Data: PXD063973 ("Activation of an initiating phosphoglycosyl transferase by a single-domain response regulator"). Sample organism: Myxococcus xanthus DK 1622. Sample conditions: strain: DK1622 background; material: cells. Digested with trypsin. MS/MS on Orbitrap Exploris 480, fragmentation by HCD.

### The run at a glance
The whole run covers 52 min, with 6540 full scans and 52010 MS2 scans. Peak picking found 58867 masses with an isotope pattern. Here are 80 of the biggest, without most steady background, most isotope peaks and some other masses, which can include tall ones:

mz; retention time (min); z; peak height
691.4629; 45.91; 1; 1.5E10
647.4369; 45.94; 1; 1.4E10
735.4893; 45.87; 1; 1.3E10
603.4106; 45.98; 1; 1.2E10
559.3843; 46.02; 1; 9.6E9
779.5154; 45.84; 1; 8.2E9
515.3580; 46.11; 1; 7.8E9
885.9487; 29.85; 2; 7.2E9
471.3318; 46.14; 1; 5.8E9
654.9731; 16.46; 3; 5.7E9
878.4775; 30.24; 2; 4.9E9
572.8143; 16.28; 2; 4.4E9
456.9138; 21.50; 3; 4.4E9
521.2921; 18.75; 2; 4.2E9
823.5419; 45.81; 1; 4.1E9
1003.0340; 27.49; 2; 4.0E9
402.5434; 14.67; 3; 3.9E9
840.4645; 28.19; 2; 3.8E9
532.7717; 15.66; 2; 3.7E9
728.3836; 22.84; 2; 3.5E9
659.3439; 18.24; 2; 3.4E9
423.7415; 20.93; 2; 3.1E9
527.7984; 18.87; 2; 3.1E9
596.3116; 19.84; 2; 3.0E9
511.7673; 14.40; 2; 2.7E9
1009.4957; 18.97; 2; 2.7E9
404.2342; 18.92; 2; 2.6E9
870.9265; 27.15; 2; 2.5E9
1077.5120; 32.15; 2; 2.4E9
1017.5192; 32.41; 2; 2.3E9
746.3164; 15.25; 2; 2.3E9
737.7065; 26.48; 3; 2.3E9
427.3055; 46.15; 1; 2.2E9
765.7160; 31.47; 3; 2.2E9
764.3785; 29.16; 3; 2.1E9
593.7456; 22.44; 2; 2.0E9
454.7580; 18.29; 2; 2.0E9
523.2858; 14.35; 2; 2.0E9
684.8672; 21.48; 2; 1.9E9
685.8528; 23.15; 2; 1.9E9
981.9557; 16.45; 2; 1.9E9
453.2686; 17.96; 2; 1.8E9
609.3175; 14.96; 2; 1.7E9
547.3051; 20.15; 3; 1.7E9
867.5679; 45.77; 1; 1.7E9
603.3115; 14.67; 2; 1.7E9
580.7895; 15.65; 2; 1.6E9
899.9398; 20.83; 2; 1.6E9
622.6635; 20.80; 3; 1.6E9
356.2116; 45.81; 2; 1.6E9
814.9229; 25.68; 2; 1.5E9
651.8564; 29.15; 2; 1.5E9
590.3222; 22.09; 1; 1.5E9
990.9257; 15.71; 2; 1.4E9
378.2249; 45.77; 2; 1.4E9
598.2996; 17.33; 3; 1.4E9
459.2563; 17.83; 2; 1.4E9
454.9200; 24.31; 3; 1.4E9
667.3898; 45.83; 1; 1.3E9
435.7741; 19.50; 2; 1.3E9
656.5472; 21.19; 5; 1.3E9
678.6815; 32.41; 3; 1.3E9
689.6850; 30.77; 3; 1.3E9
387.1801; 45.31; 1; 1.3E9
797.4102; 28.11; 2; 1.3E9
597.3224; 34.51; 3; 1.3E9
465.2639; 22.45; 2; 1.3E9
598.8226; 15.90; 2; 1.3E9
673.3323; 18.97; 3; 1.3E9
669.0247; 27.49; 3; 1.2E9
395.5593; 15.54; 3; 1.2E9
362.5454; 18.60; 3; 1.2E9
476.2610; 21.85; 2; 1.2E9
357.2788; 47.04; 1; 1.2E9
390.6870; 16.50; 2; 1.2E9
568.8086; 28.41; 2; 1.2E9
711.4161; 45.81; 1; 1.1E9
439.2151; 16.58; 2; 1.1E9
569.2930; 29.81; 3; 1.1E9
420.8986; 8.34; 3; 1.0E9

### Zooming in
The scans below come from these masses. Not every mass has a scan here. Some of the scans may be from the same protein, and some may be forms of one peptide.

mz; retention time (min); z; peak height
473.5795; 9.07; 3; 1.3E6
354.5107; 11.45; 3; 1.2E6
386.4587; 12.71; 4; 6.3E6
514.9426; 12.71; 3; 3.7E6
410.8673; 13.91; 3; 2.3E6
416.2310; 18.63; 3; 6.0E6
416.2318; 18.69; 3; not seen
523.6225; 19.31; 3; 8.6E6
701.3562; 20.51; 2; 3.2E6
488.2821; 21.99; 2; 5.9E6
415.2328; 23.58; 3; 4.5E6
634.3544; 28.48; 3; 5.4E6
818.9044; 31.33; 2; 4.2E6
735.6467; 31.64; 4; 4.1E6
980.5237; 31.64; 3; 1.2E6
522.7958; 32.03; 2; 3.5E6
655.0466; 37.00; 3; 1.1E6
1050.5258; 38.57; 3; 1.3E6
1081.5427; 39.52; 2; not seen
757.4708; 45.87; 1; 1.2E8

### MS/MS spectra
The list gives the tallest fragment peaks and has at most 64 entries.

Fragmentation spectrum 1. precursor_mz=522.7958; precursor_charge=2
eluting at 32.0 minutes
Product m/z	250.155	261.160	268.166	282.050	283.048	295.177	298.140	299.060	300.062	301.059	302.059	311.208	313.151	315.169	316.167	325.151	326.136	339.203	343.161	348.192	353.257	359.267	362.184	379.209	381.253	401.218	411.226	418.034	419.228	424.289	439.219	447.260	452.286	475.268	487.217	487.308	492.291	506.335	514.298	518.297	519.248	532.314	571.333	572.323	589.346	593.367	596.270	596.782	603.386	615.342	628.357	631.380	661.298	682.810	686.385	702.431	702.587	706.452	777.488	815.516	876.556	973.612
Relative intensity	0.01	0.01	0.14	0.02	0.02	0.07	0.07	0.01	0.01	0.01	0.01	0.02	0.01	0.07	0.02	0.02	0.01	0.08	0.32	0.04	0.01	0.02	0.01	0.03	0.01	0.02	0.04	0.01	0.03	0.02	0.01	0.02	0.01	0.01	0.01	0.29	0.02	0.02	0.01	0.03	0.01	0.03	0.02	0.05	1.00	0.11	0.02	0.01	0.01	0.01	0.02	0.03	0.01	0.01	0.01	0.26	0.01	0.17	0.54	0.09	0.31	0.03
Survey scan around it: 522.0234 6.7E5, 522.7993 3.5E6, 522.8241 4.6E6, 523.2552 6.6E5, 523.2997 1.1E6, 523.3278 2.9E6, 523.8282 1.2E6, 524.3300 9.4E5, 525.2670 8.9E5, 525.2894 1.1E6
Peak assignments: y5^2+ = 295.177; a3 = 315.169; b3-H2O = 325.151; b3-NH3 = 326.136; b3 = 343.161; y3-NH3 = 362.184; y3 = 379.209; int. LPLG = 381.253; b4-NH3 = 439.219; y4-NH3 = 475.268; y4 = 492.291; y5-NH3 = 572.323; y5 = 589.346; y6 = 702.431; y7 = 815.516
Likeliest peptide: DNLLPLGFR
Confidence: very strong
Source protein: Non-haem dioxygenase N-terminal domain-containing protein (MXAN_7307, Q1CW03)
Likely co-fragmented peptide: APVAISFLVK, 2+, precursor 522.83. Ions: b3 = 268.166; b4 = 339.203; y3 = 359.267; b5 = 452.286; y4 = 506.335; y5 = 593.367; b7 = 686.385; y6 = 706.452; y7 = 777.488; y8 = 876.556; y9 = 973.612

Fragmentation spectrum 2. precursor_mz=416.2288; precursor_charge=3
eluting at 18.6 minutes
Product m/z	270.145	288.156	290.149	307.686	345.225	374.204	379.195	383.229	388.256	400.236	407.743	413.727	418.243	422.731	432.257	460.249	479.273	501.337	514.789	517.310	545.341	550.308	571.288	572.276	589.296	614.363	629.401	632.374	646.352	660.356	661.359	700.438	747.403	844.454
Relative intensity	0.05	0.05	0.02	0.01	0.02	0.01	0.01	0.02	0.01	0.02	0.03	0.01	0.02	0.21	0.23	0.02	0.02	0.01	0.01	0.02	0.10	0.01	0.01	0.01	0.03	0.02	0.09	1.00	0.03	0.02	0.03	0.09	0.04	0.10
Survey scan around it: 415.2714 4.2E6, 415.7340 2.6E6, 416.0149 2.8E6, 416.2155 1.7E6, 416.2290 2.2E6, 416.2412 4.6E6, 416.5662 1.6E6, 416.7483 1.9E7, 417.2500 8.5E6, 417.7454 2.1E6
Peak assignments: b3 = 290.149; y6^2+ = 374.204; int. ALPT = 383.229; y3-H2O = 400.236; y7-H2O^2+ = 413.727; y3 = 418.243; y7^2+ = 422.731; b9^2+ = 479.273; y9^2+ = 514.789; y4 = 517.310; y10^2+ = 550.308; y5 = 646.352; y6 = 747.403; y7 = 844.454
Likeliest peptide: FAALPTEVKDR
Confidence: strong
Source protein: Non-haem dioxygenase N-terminal domain-containing protein (MXAN_7307, Q1CW03)

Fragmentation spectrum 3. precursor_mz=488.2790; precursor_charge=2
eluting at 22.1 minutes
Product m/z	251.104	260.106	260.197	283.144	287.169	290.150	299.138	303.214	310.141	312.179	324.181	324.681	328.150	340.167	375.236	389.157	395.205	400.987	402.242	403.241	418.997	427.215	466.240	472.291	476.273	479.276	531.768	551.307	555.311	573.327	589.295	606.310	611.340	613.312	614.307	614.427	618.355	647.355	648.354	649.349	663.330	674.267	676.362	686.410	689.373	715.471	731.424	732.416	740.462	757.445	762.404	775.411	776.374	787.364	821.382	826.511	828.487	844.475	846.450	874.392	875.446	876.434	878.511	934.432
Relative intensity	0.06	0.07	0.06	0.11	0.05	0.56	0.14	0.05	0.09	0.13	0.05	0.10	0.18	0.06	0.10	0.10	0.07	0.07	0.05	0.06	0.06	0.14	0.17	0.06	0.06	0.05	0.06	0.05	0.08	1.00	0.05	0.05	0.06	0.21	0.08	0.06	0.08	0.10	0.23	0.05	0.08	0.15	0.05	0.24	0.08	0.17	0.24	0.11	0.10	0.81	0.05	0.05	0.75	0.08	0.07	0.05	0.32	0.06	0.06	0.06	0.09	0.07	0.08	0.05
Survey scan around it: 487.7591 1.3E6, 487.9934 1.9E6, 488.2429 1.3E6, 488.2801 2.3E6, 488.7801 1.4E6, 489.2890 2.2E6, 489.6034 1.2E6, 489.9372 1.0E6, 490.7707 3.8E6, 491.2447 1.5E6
Against scan 2, this peptide measures about 271.12 Da lighter. Recurring here: scan 2's b3. Moved by the same mass, divided by the ion's charge: that scan's y6 to 476.273 (y4 here), y7 to 573.327 (y5 here), y7^2+ to 287.169 (y5^2+ here).
Peak assignments: y5^2+ = 287.169; b3 = 290.150; int. PTE-H2O = 310.141; int. PTE = 328.150; b4 = 403.241; y4 = 476.273; p-H2O^2+ = 479.276; y5-H2O = 555.311; y5 = 573.327; y6 = 686.410; y7 = 757.445; y8 = 828.487
Likeliest peptide: FAALPTEVK
Confidence: very strong
Source protein: Non-haem dioxygenase N-terminal domain-containing protein (MXAN_7307, Q1CW03)
Likely co-fragmented peptide: VVYFAGYR, 2+, precursor 487.76. Ions: y3 = 395.205; y4 = 466.240; y5 = 613.312; y6 = 776.374; y7 = 875.446

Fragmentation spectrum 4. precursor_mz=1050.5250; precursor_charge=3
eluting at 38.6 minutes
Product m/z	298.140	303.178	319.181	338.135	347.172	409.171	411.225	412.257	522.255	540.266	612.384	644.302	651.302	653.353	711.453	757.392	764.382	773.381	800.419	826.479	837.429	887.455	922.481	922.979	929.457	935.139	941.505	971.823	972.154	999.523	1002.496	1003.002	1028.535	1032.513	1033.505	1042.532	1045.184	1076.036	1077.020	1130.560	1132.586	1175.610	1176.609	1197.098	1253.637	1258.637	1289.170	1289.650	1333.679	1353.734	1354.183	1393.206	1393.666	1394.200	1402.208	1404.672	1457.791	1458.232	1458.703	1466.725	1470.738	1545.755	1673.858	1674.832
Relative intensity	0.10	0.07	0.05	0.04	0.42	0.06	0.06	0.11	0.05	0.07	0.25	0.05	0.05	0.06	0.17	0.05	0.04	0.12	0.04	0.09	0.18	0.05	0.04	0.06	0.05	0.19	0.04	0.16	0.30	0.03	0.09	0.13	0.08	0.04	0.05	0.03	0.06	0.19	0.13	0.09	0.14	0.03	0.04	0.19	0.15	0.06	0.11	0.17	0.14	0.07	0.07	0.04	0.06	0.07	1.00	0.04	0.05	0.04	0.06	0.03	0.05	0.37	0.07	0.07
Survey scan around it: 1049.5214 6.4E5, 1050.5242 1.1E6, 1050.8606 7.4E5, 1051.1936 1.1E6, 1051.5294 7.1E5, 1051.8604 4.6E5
Peak assignments: int. PEA = 298.140; y3 = 303.178; a3 = 319.181; b3 = 347.172; int. PEAL = 411.225; int. PEALE = 540.266; y6 = 612.384; b6 = 644.302; int. PEALEL = 653.353; y7 = 711.453; b7 = 757.392; y15-H2O^2+ = 764.382; y15^2+ = 773.381; y8 = 826.479; y16^2+ = 837.429; y18^2+ = 922.481; y18^2+ iso1 = 922.979; y26^3+ = 935.139; y9 = 941.505; b9 = 999.523; y19^2+ = 1002.496; y19^2+ iso1 = 1003.002; y10 = 1028.535; y20^2+ = 1076.036; y21^2+ = 1132.586; y11 = 1175.610; y11 iso1 = 1176.609; y22^2+ = 1197.098; y23^2+ = 1253.637; y12-H2O = 1258.637; y24^2+ = 1289.170; y13 = 1333.679; y26-H2O^2+ = 1393.206; y26^2+ = 1402.208; b13-H2O = 1458.703; y15 = 1545.755; y16 = 1673.858
Likeliest peptide: FAQPEALELFC[Carbamidomethyl]AVKPDGTFSDDVPLVAGR
Confidence: very strong
Source protein: Isoleucine--tRNA ligase (ileS, Q1CZ22)

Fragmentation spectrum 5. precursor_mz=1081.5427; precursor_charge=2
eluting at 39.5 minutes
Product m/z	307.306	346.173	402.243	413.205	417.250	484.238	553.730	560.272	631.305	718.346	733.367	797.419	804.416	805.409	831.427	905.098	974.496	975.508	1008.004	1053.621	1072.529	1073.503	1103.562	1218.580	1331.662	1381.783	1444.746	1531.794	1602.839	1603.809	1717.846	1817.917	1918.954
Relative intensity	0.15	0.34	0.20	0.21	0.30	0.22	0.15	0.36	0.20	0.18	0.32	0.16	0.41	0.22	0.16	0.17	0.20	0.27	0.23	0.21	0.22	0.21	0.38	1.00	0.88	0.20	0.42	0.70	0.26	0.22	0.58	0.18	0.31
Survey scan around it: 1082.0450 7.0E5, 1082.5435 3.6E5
Peak assignments: b3 = 346.173; y4 = 402.243; int. PTVD = 413.205; int. PTVDA = 484.238; b5 = 560.272; b6 = 631.305; b7 = 718.346; y7 = 733.367; y8 = 804.416; b8 = 831.427; y10 = 974.496; y20^2+ = 1008.004; p-H2O^2+ = 1072.529; y11 = 1103.562; y12 = 1218.580; y13 = 1331.662; y14 = 1444.746; y15 = 1531.794; y16 = 1602.839; y17 = 1717.846
Likeliest peptide: FPTVDASLIDEGLAAEMGAVR
Confidence: very strong
Source protein: Isoleucine--tRNA ligase (ileS, Q1CZ22)

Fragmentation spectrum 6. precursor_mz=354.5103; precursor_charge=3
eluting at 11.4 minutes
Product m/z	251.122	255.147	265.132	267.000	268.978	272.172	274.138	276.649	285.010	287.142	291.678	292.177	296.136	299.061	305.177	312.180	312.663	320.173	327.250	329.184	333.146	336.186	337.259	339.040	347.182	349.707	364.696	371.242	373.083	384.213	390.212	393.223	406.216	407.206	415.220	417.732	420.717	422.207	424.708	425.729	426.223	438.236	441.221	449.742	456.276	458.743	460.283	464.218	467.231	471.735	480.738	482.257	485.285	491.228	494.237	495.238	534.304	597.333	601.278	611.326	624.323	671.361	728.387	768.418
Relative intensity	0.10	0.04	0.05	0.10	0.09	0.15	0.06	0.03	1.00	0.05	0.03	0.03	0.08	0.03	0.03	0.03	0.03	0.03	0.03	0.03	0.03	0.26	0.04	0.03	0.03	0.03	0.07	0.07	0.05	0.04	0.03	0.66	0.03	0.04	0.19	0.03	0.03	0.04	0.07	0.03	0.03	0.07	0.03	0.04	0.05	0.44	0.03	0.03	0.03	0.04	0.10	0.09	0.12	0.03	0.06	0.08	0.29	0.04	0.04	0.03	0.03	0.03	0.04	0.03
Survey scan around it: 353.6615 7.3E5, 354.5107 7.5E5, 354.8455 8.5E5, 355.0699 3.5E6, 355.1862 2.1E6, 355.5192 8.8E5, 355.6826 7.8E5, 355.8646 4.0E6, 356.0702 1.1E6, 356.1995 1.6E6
Peak assignments: y2-NH3 = 255.147; y2 = 272.172; int. TGH = 296.136; y5^2+ = 336.186; y6^2+ = 364.696; y3 = 371.242; y7-H2O^2+ = 406.216; y7^2+ = 415.220; y8-H2O^2+ = 471.735; y8^2+ = 480.738; y4 = 534.304; y5 = 671.361; y6 = 728.387
Likeliest peptide: TMTGHYVPR
Confidence: very strong
Source protein: Isoleucine--tRNA ligase (ileS, Q1CZ22)

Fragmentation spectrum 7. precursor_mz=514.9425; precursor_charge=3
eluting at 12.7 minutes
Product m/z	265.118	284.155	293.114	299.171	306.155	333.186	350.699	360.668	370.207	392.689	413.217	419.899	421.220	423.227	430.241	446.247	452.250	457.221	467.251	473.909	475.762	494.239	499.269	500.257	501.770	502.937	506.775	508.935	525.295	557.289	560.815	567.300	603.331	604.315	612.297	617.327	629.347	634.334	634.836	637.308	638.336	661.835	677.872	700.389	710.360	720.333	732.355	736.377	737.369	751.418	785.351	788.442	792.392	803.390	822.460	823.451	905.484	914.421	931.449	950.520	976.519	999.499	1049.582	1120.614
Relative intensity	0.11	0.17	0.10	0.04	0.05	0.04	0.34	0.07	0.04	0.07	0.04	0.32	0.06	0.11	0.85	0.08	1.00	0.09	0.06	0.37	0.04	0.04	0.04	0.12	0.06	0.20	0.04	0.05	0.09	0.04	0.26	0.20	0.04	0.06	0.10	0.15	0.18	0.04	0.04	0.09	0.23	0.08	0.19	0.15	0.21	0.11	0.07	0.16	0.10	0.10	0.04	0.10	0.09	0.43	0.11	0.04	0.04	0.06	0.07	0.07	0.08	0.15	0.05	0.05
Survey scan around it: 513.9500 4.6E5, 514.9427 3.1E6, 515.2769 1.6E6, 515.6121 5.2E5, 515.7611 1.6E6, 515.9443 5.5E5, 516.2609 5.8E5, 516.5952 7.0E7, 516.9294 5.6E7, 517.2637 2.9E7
Peak assignments: y5^2+ = 284.155; int. AVQ = 299.171; int. PHA = 306.155; y3 = 333.186; int. AVQA = 370.207; y4-NH3 = 413.217; y12^3+ = 419.899; y4 = 430.241; y13^3+ = 452.250; y9-NH3^2+ = 467.251; y9^2+ = 475.762; b5 = 494.239; p-H2O^3+ = 508.935; y10^2+ = 525.295; b11^2+ = 557.289; y11^2+ = 560.815; y5 = 567.300; int. PHAVQA = 604.315; y12^2+ = 629.347; y6 = 638.336; y13^2+ = 677.872; y7 = 751.418; b8 = 792.392; y8 = 822.460; b9 = 905.484; y9 = 950.520; b10 = 976.519; y10 = 1049.582; y11 = 1120.614
Likeliest peptide: STPHAVQALAHPASR
Confidence: very strong
Source protein: Non-haem dioxygenase N-terminal domain-containing protein (MXAN_7307, Q1CW03)

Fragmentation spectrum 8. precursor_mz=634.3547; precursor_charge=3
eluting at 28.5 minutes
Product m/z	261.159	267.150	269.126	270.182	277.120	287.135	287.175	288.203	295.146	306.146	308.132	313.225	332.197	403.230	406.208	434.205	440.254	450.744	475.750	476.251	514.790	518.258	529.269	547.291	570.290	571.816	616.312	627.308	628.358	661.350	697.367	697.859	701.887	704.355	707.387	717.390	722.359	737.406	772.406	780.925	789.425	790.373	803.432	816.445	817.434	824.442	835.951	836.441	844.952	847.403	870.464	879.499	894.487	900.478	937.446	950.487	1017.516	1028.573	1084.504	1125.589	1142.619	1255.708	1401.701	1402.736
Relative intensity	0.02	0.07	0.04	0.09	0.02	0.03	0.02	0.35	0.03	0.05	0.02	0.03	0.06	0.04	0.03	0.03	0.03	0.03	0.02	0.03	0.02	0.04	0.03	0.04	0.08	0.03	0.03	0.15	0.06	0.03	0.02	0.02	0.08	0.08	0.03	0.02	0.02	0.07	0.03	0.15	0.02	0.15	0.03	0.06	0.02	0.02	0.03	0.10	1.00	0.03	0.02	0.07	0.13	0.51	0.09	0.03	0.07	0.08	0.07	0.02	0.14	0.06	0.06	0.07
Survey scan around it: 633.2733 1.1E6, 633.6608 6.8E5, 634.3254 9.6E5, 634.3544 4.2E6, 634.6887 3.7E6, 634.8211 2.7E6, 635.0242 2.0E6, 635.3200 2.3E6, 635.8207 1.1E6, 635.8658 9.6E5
Peak assignments: int. FL = 261.159; b3 = 270.182; int. GASA = 287.135; y2 = 288.203; int. SAF = 306.146; int. AFL = 332.197; y3 = 403.230; y8^2+ = 450.744; y9^2+ = 514.790; y4 = 518.258; y10^2+ = 571.816; y11^2+ = 628.358; y12^2+ = 701.887; y6 = 704.355; y13^2+ = 737.406; y14-NH3^2+ = 772.406; y14^2+ = 780.925; y7 = 803.432; y15^2+ = 816.445; y16-H2O^2+ = 835.951; y16-NH3^2+ = 836.441; y16^2+ = 844.952; y17^2+ = 894.487; y8 = 900.478; y9 = 1028.573; y10-NH3 = 1125.589; y10 = 1142.619; y11 = 1255.708
Likeliest peptide: LVGASAFLNKPVSVDDLR
Confidence: very strong
Source protein: Response regulator CheY4 (cheY4, Q1D8X2)

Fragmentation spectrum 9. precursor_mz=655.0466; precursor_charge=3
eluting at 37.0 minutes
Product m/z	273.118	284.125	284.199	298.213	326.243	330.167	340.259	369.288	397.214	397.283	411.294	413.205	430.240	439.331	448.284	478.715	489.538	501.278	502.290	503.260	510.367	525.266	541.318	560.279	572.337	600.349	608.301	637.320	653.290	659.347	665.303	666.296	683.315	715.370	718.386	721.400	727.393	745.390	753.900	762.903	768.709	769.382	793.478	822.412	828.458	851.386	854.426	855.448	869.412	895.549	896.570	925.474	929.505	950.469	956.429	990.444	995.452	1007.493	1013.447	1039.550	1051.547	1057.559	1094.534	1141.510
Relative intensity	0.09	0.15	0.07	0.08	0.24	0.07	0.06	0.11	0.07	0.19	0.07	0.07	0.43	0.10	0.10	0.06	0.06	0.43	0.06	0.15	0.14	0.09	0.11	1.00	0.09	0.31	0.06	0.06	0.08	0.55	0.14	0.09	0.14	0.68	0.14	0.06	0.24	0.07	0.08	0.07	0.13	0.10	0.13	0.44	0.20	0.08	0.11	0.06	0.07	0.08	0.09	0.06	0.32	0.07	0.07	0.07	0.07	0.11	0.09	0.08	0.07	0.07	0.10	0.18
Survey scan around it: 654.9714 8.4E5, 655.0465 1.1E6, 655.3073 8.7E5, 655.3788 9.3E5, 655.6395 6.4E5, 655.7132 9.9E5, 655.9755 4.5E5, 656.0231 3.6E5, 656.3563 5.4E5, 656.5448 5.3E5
Peak assignments: int. PAD = 284.125; int. LLA = 298.213; b3 = 326.243; int. TLD = 330.167; int. LLL = 340.259; int. LLLA = 411.294; y4 = 430.240; b4 = 439.331; y5 = 501.278; b5 = 510.367; int. PADLQ = 525.266; y6 = 600.349; y7 = 715.370; y14-H2O^2+ = 718.386; y14^2+ = 727.393; y15-H2O^2+ = 753.900; y15^2+ = 762.903; b8 = 793.478; y8 = 828.458; y9 = 929.505; y10-H2O = 1039.550; y10 = 1057.559
Likeliest peptide: VLLLAPADLQTLDVAPSAR
Confidence: very strong
Source protein: Isoleucine--tRNA ligase (ileS, Q1CZ22)
Likely co-fragmented peptide: NAHSATTWSGQYVGGAEAR, 3+, precursor 654.97. Ions: y5 = 503.260; y6 = 560.279; y7 = 659.347; b7 = 683.315; y8 = 822.412; y9 = 950.469; y10 = 1007.493; b10 = 1013.447

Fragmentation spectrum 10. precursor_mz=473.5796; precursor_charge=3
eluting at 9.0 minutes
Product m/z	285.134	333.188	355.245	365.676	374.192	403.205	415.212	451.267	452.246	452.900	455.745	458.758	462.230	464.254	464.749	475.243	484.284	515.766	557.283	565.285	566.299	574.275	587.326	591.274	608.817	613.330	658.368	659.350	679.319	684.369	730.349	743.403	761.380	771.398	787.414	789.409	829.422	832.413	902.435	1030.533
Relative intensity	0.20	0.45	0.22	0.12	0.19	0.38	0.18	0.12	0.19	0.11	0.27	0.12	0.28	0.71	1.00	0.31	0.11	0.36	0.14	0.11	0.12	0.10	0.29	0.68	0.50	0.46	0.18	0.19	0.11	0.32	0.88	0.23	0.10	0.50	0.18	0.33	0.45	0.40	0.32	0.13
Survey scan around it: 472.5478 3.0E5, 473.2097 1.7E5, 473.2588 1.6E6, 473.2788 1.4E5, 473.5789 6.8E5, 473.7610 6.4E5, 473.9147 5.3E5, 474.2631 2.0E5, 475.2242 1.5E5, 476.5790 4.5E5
Peak assignments: y3 = 403.205; b9-H2O^2+ = 464.254; y9^2+ = 515.766; b11-NH3^2+ = 557.283; y5 = 587.326; y11^2+ = 608.817; y6 = 658.368; y12^2+ = 659.350; b7 = 761.380; y7 = 787.414; b8 = 832.413; y8 = 902.435; y9 = 1030.533
Likeliest peptide: TTSVKDEAIANNR
Confidence: very strong
Source protein: Isoleucine--tRNA ligase (ileS, Q1CZ22)

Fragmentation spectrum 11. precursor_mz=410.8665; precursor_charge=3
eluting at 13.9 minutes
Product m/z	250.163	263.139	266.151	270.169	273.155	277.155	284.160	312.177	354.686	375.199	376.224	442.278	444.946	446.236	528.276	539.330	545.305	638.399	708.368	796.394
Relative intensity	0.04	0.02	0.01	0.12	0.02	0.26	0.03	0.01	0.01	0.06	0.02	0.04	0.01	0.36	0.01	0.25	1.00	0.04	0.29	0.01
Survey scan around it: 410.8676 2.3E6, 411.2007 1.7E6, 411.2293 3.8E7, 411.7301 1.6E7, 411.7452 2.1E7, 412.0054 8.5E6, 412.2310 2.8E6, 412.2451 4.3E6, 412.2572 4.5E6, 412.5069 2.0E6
Peak assignments: y2 = 312.177; y8 = 796.394
Likeliest peptide: AFDTGDGAALHR
Confidence: weak
Source protein: Isoleucine--tRNA ligase (ileS, Q1CZ22), if the peptide is right
Likely co-fragmented peptide: SPVPPAVR, 2+, precursor 411.74. Ions: b3 = 284.160; y4 = 442.278; y5 = 539.330; y6 = 638.399

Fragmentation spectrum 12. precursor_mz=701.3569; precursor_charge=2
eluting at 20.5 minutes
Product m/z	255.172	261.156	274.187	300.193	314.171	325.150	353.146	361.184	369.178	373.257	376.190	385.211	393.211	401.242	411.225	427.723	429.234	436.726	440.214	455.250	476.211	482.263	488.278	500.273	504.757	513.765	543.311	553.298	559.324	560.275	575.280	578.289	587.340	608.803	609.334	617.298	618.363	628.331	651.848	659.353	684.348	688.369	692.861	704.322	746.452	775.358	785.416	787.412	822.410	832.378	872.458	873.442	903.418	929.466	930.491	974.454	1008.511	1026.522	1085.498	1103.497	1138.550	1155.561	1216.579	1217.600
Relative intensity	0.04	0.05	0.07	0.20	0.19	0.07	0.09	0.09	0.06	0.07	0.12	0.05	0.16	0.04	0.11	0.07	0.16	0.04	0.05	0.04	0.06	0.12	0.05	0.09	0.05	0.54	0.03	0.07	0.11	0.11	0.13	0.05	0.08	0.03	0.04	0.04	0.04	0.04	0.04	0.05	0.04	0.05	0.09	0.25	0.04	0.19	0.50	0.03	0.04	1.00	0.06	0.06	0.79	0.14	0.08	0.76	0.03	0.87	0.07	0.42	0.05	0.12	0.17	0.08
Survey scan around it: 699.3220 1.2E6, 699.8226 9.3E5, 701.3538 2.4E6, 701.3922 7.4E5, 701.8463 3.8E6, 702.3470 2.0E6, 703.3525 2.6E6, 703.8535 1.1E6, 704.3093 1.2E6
Peak assignments: y2 = 274.187; int. DVV = 314.171; y3 = 373.257; b3 = 376.190; int. ADVV = 385.211; y7^2+ = 393.211; y8-H2O^2+ = 427.723; y8^2+ = 436.726; y4 = 488.278; y10-H2O^2+ = 504.757; y10^2+ = 513.765; y5 = 559.324; y11^2+ = 578.289; b6 = 617.298; y6 = 688.369; y7 = 785.416; y8 = 872.458; y9 = 929.466; y10-H2O = 1008.511; y10 = 1026.522; y11-NH3 = 1138.550; y11 = 1155.561
Likeliest peptide: FVEPGSPEADVVR
Confidence: very strong
Source protein: Isoleucine--tRNA ligase (ileS, Q1CZ22)

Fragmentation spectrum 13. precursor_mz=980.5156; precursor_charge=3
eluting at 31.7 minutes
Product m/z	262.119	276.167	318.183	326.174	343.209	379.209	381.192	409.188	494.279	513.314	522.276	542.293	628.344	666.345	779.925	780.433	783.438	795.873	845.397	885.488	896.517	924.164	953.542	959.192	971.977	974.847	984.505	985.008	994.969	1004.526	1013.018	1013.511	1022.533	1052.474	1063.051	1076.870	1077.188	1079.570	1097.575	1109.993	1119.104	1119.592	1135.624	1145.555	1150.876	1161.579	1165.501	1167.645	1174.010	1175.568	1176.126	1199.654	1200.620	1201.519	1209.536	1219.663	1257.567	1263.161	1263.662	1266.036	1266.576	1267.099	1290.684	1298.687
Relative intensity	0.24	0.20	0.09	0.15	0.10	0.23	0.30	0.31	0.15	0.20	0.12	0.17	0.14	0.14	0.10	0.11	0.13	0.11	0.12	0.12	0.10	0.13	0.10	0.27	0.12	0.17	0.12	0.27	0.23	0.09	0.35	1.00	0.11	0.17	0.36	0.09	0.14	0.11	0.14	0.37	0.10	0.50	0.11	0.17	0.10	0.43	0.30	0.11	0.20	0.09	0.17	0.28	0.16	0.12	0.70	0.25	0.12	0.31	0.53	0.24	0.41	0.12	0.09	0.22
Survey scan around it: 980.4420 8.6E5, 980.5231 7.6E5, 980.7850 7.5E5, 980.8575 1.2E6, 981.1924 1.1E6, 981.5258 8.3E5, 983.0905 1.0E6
Peak assignments: b3-H2O = 326.174; y3 = 343.209; y5 = 513.314; y6 = 628.344; b9-H2O = 896.517; b10-H2O = 953.542; p-NH3^3+ = 974.847; y19^2+ = 985.008; y20^2+ = 1013.511; y21^2+ = 1063.051; y22^2+ = 1119.592; y23^2+ = 1176.126; y24^2+ = 1219.663; y25^2+ = 1263.161; y25^2+ iso1 = 1263.662; y26^2+ = 1298.687
Likeliest peptide: ETLASSILVGPEGLTGKEEEASIN[Deamidated]GLPAR
Confidence: strong
Source protein: Isoleucine--tRNA ligase (ileS, Q1CZ22)

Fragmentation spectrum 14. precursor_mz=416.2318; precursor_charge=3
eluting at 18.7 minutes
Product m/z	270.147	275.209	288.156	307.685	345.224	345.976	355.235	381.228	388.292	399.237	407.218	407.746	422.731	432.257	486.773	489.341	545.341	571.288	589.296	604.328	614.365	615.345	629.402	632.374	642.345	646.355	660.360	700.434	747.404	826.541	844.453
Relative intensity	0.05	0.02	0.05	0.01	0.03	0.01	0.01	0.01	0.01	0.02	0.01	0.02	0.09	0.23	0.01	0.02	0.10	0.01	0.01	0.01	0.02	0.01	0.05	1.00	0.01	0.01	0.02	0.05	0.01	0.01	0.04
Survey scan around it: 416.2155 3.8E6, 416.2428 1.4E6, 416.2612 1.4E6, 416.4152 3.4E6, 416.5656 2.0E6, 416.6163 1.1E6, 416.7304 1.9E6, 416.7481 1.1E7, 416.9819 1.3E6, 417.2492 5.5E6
The same precursor as scan 2 and at about the same time. Shared peaks include that scan's y5, y6, y7 and y7^2+.
Peak assignments: y7^2+ = 422.731; y5 = 646.355; y6 = 747.404; y7 = 844.453
Likeliest peptide: FAALPTEVKDR
Confidence: strong
Source protein: Non-haem dioxygenase N-terminal domain-containing protein (MXAN_7307, Q1CW03)

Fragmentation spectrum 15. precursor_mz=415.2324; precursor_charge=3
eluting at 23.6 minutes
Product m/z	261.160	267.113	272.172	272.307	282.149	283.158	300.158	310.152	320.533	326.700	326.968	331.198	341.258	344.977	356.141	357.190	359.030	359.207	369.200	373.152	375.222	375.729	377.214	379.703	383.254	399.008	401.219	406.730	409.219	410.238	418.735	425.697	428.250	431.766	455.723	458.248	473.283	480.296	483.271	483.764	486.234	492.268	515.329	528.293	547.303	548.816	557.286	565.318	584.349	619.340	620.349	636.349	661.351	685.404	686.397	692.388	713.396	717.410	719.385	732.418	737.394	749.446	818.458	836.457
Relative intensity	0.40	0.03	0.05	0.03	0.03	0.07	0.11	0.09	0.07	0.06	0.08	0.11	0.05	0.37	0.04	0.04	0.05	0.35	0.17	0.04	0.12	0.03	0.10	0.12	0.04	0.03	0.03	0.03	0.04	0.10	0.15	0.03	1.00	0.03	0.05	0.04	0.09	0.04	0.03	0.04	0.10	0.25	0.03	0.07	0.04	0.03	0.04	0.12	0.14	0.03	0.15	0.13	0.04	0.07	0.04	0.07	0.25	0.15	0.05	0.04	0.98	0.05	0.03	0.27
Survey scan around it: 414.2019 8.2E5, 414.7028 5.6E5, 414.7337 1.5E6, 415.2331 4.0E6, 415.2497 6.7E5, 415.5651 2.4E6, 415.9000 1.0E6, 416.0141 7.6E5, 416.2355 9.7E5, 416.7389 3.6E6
Peak assignments: b2 = 261.160; y5^2+ = 283.158; int. TAH = 310.152; y3 = 331.198; y7^2+ = 369.200; int. VTAH = 409.219; y4-H2O = 410.238; y8^2+ = 418.735; y4 = 428.250; y9^2+ = 492.268; y5-H2O = 547.303; y10^2+ = 548.816; y6 = 636.349; y7-H2O = 719.385; y7 = 737.394; y8-H2O = 818.458; y8 = 836.457
Likeliest peptide: FLFVTAHPPSK
Confidence: very strong
Source protein: Methyltransferase domain-containing protein (MXAN_6881, Q1CX77)

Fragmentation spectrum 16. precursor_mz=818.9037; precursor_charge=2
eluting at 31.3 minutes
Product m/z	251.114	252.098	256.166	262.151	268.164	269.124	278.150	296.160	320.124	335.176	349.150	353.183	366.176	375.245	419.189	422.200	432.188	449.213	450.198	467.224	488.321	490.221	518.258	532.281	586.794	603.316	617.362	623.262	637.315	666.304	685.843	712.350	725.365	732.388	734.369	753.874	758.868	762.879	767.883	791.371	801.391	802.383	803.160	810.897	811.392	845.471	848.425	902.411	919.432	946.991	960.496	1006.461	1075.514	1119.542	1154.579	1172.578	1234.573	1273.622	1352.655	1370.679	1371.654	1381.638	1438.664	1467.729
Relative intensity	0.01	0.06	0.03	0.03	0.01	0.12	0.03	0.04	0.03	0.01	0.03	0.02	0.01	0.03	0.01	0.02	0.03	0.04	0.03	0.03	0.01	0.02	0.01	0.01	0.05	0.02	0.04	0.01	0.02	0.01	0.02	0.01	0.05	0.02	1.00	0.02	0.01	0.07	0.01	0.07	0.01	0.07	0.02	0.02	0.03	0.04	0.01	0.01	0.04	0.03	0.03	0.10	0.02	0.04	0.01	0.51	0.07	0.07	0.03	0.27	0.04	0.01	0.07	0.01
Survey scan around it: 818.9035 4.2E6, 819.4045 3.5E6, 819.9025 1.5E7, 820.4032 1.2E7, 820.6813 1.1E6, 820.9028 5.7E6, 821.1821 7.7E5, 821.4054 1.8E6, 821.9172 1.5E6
Peak assignments: b3 = 256.166; y4 = 490.221; b5 = 518.258; y5 = 603.316; y7 = 791.371; y8-NH3 = 902.411; y8 = 919.432; y9 = 1006.461; y10 = 1119.542; y11 = 1234.573; y12 = 1381.638; y13 = 1438.664
Likeliest peptide: VVGFDLSQGMLDEAR
Confidence: strong
Source protein: Methyltransferase domain-containing protein (MXAN_6881, Q1CX77)

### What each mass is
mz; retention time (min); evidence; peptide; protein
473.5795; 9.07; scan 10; TTSVKDEAIANNR; ileS
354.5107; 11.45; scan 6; TMTGHYVPR; ileS
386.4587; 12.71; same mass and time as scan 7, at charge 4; STPHAVQALAHPASR; Non-haem dioxygenase N-terminal domain-containing protein (Q1CW03)
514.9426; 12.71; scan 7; STPHAVQALAHPASR; Non-haem dioxygenase N-terminal domain-containing protein (Q1CW03)
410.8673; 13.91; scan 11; AFDTGDGAALHR (uncertain); ileS, if the peptide is right
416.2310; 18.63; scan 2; FAALPTEVKDR; Non-haem dioxygenase N-terminal domain-containing protein (Q1CW03)
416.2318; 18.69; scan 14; FAALPTEVKDR; Non-haem dioxygenase N-terminal domain-containing protein (Q1CW03)
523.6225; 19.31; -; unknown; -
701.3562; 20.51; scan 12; FVEPGSPEADVVR; ileS
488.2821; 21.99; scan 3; FAALPTEVK; Non-haem dioxygenase N-terminal domain-containing protein (Q1CW03)
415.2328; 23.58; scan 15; FLFVTAHPPSK; Methyltransferase domain-containing protein (Q1CX77)
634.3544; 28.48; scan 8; LVGASAFLNKPVSVDDLR; cheY4
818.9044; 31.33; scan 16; VVGFDLSQGMLDEAR; Methyltransferase domain-containing protein (Q1CX77)
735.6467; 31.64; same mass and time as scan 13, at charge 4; ETLASSILVGPEGLTGKEEEASIN[Deamidated]GLPAR; ileS
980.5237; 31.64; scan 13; ETLASSILVGPEGLTGKEEEASIN[Deamidated]GLPAR; ileS
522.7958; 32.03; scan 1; DNLLPLGFR; Non-haem dioxygenase N-terminal domain-containing protein (Q1CW03)
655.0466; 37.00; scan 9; VLLLAPADLQTLDVAPSAR; ileS
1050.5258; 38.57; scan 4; FAQPEALELFC[Carbamidomethyl]AVKPDGTFSDDVPLVAGR; ileS
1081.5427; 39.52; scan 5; FPTVDASLIDEGLAAEMGAVR; ileS
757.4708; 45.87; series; likely an ethoxylated polymer, in a series with steps of C2H4O; -

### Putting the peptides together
- Scans 1, 2, 3, 7 and 14: 4 peptides of Non-haem dioxygenase N-terminal domain-containing protein (MXAN_7307, Q1CW03). These scans cover residues 151-170 and 388-402 of its 459 residues.
- Scans 4, 5, 6, 9, 10, 12 and 13: 7 peptides of Isoleucine--tRNA ligase (ileS, Q1CZ22). These scans cover residues 80-88, 361-389, 441-453, 744-762, 985-1005, 1060-1072 and 1213-1241 of its 1247 residues. Scan 11 may belong here too.
- Scans 15 and 16: 2 peptides of Methyltransferase domain-containing protein (MXAN_6881, Q1CX77). These scans cover residues 81-95 and 157-167 of its 238 residues.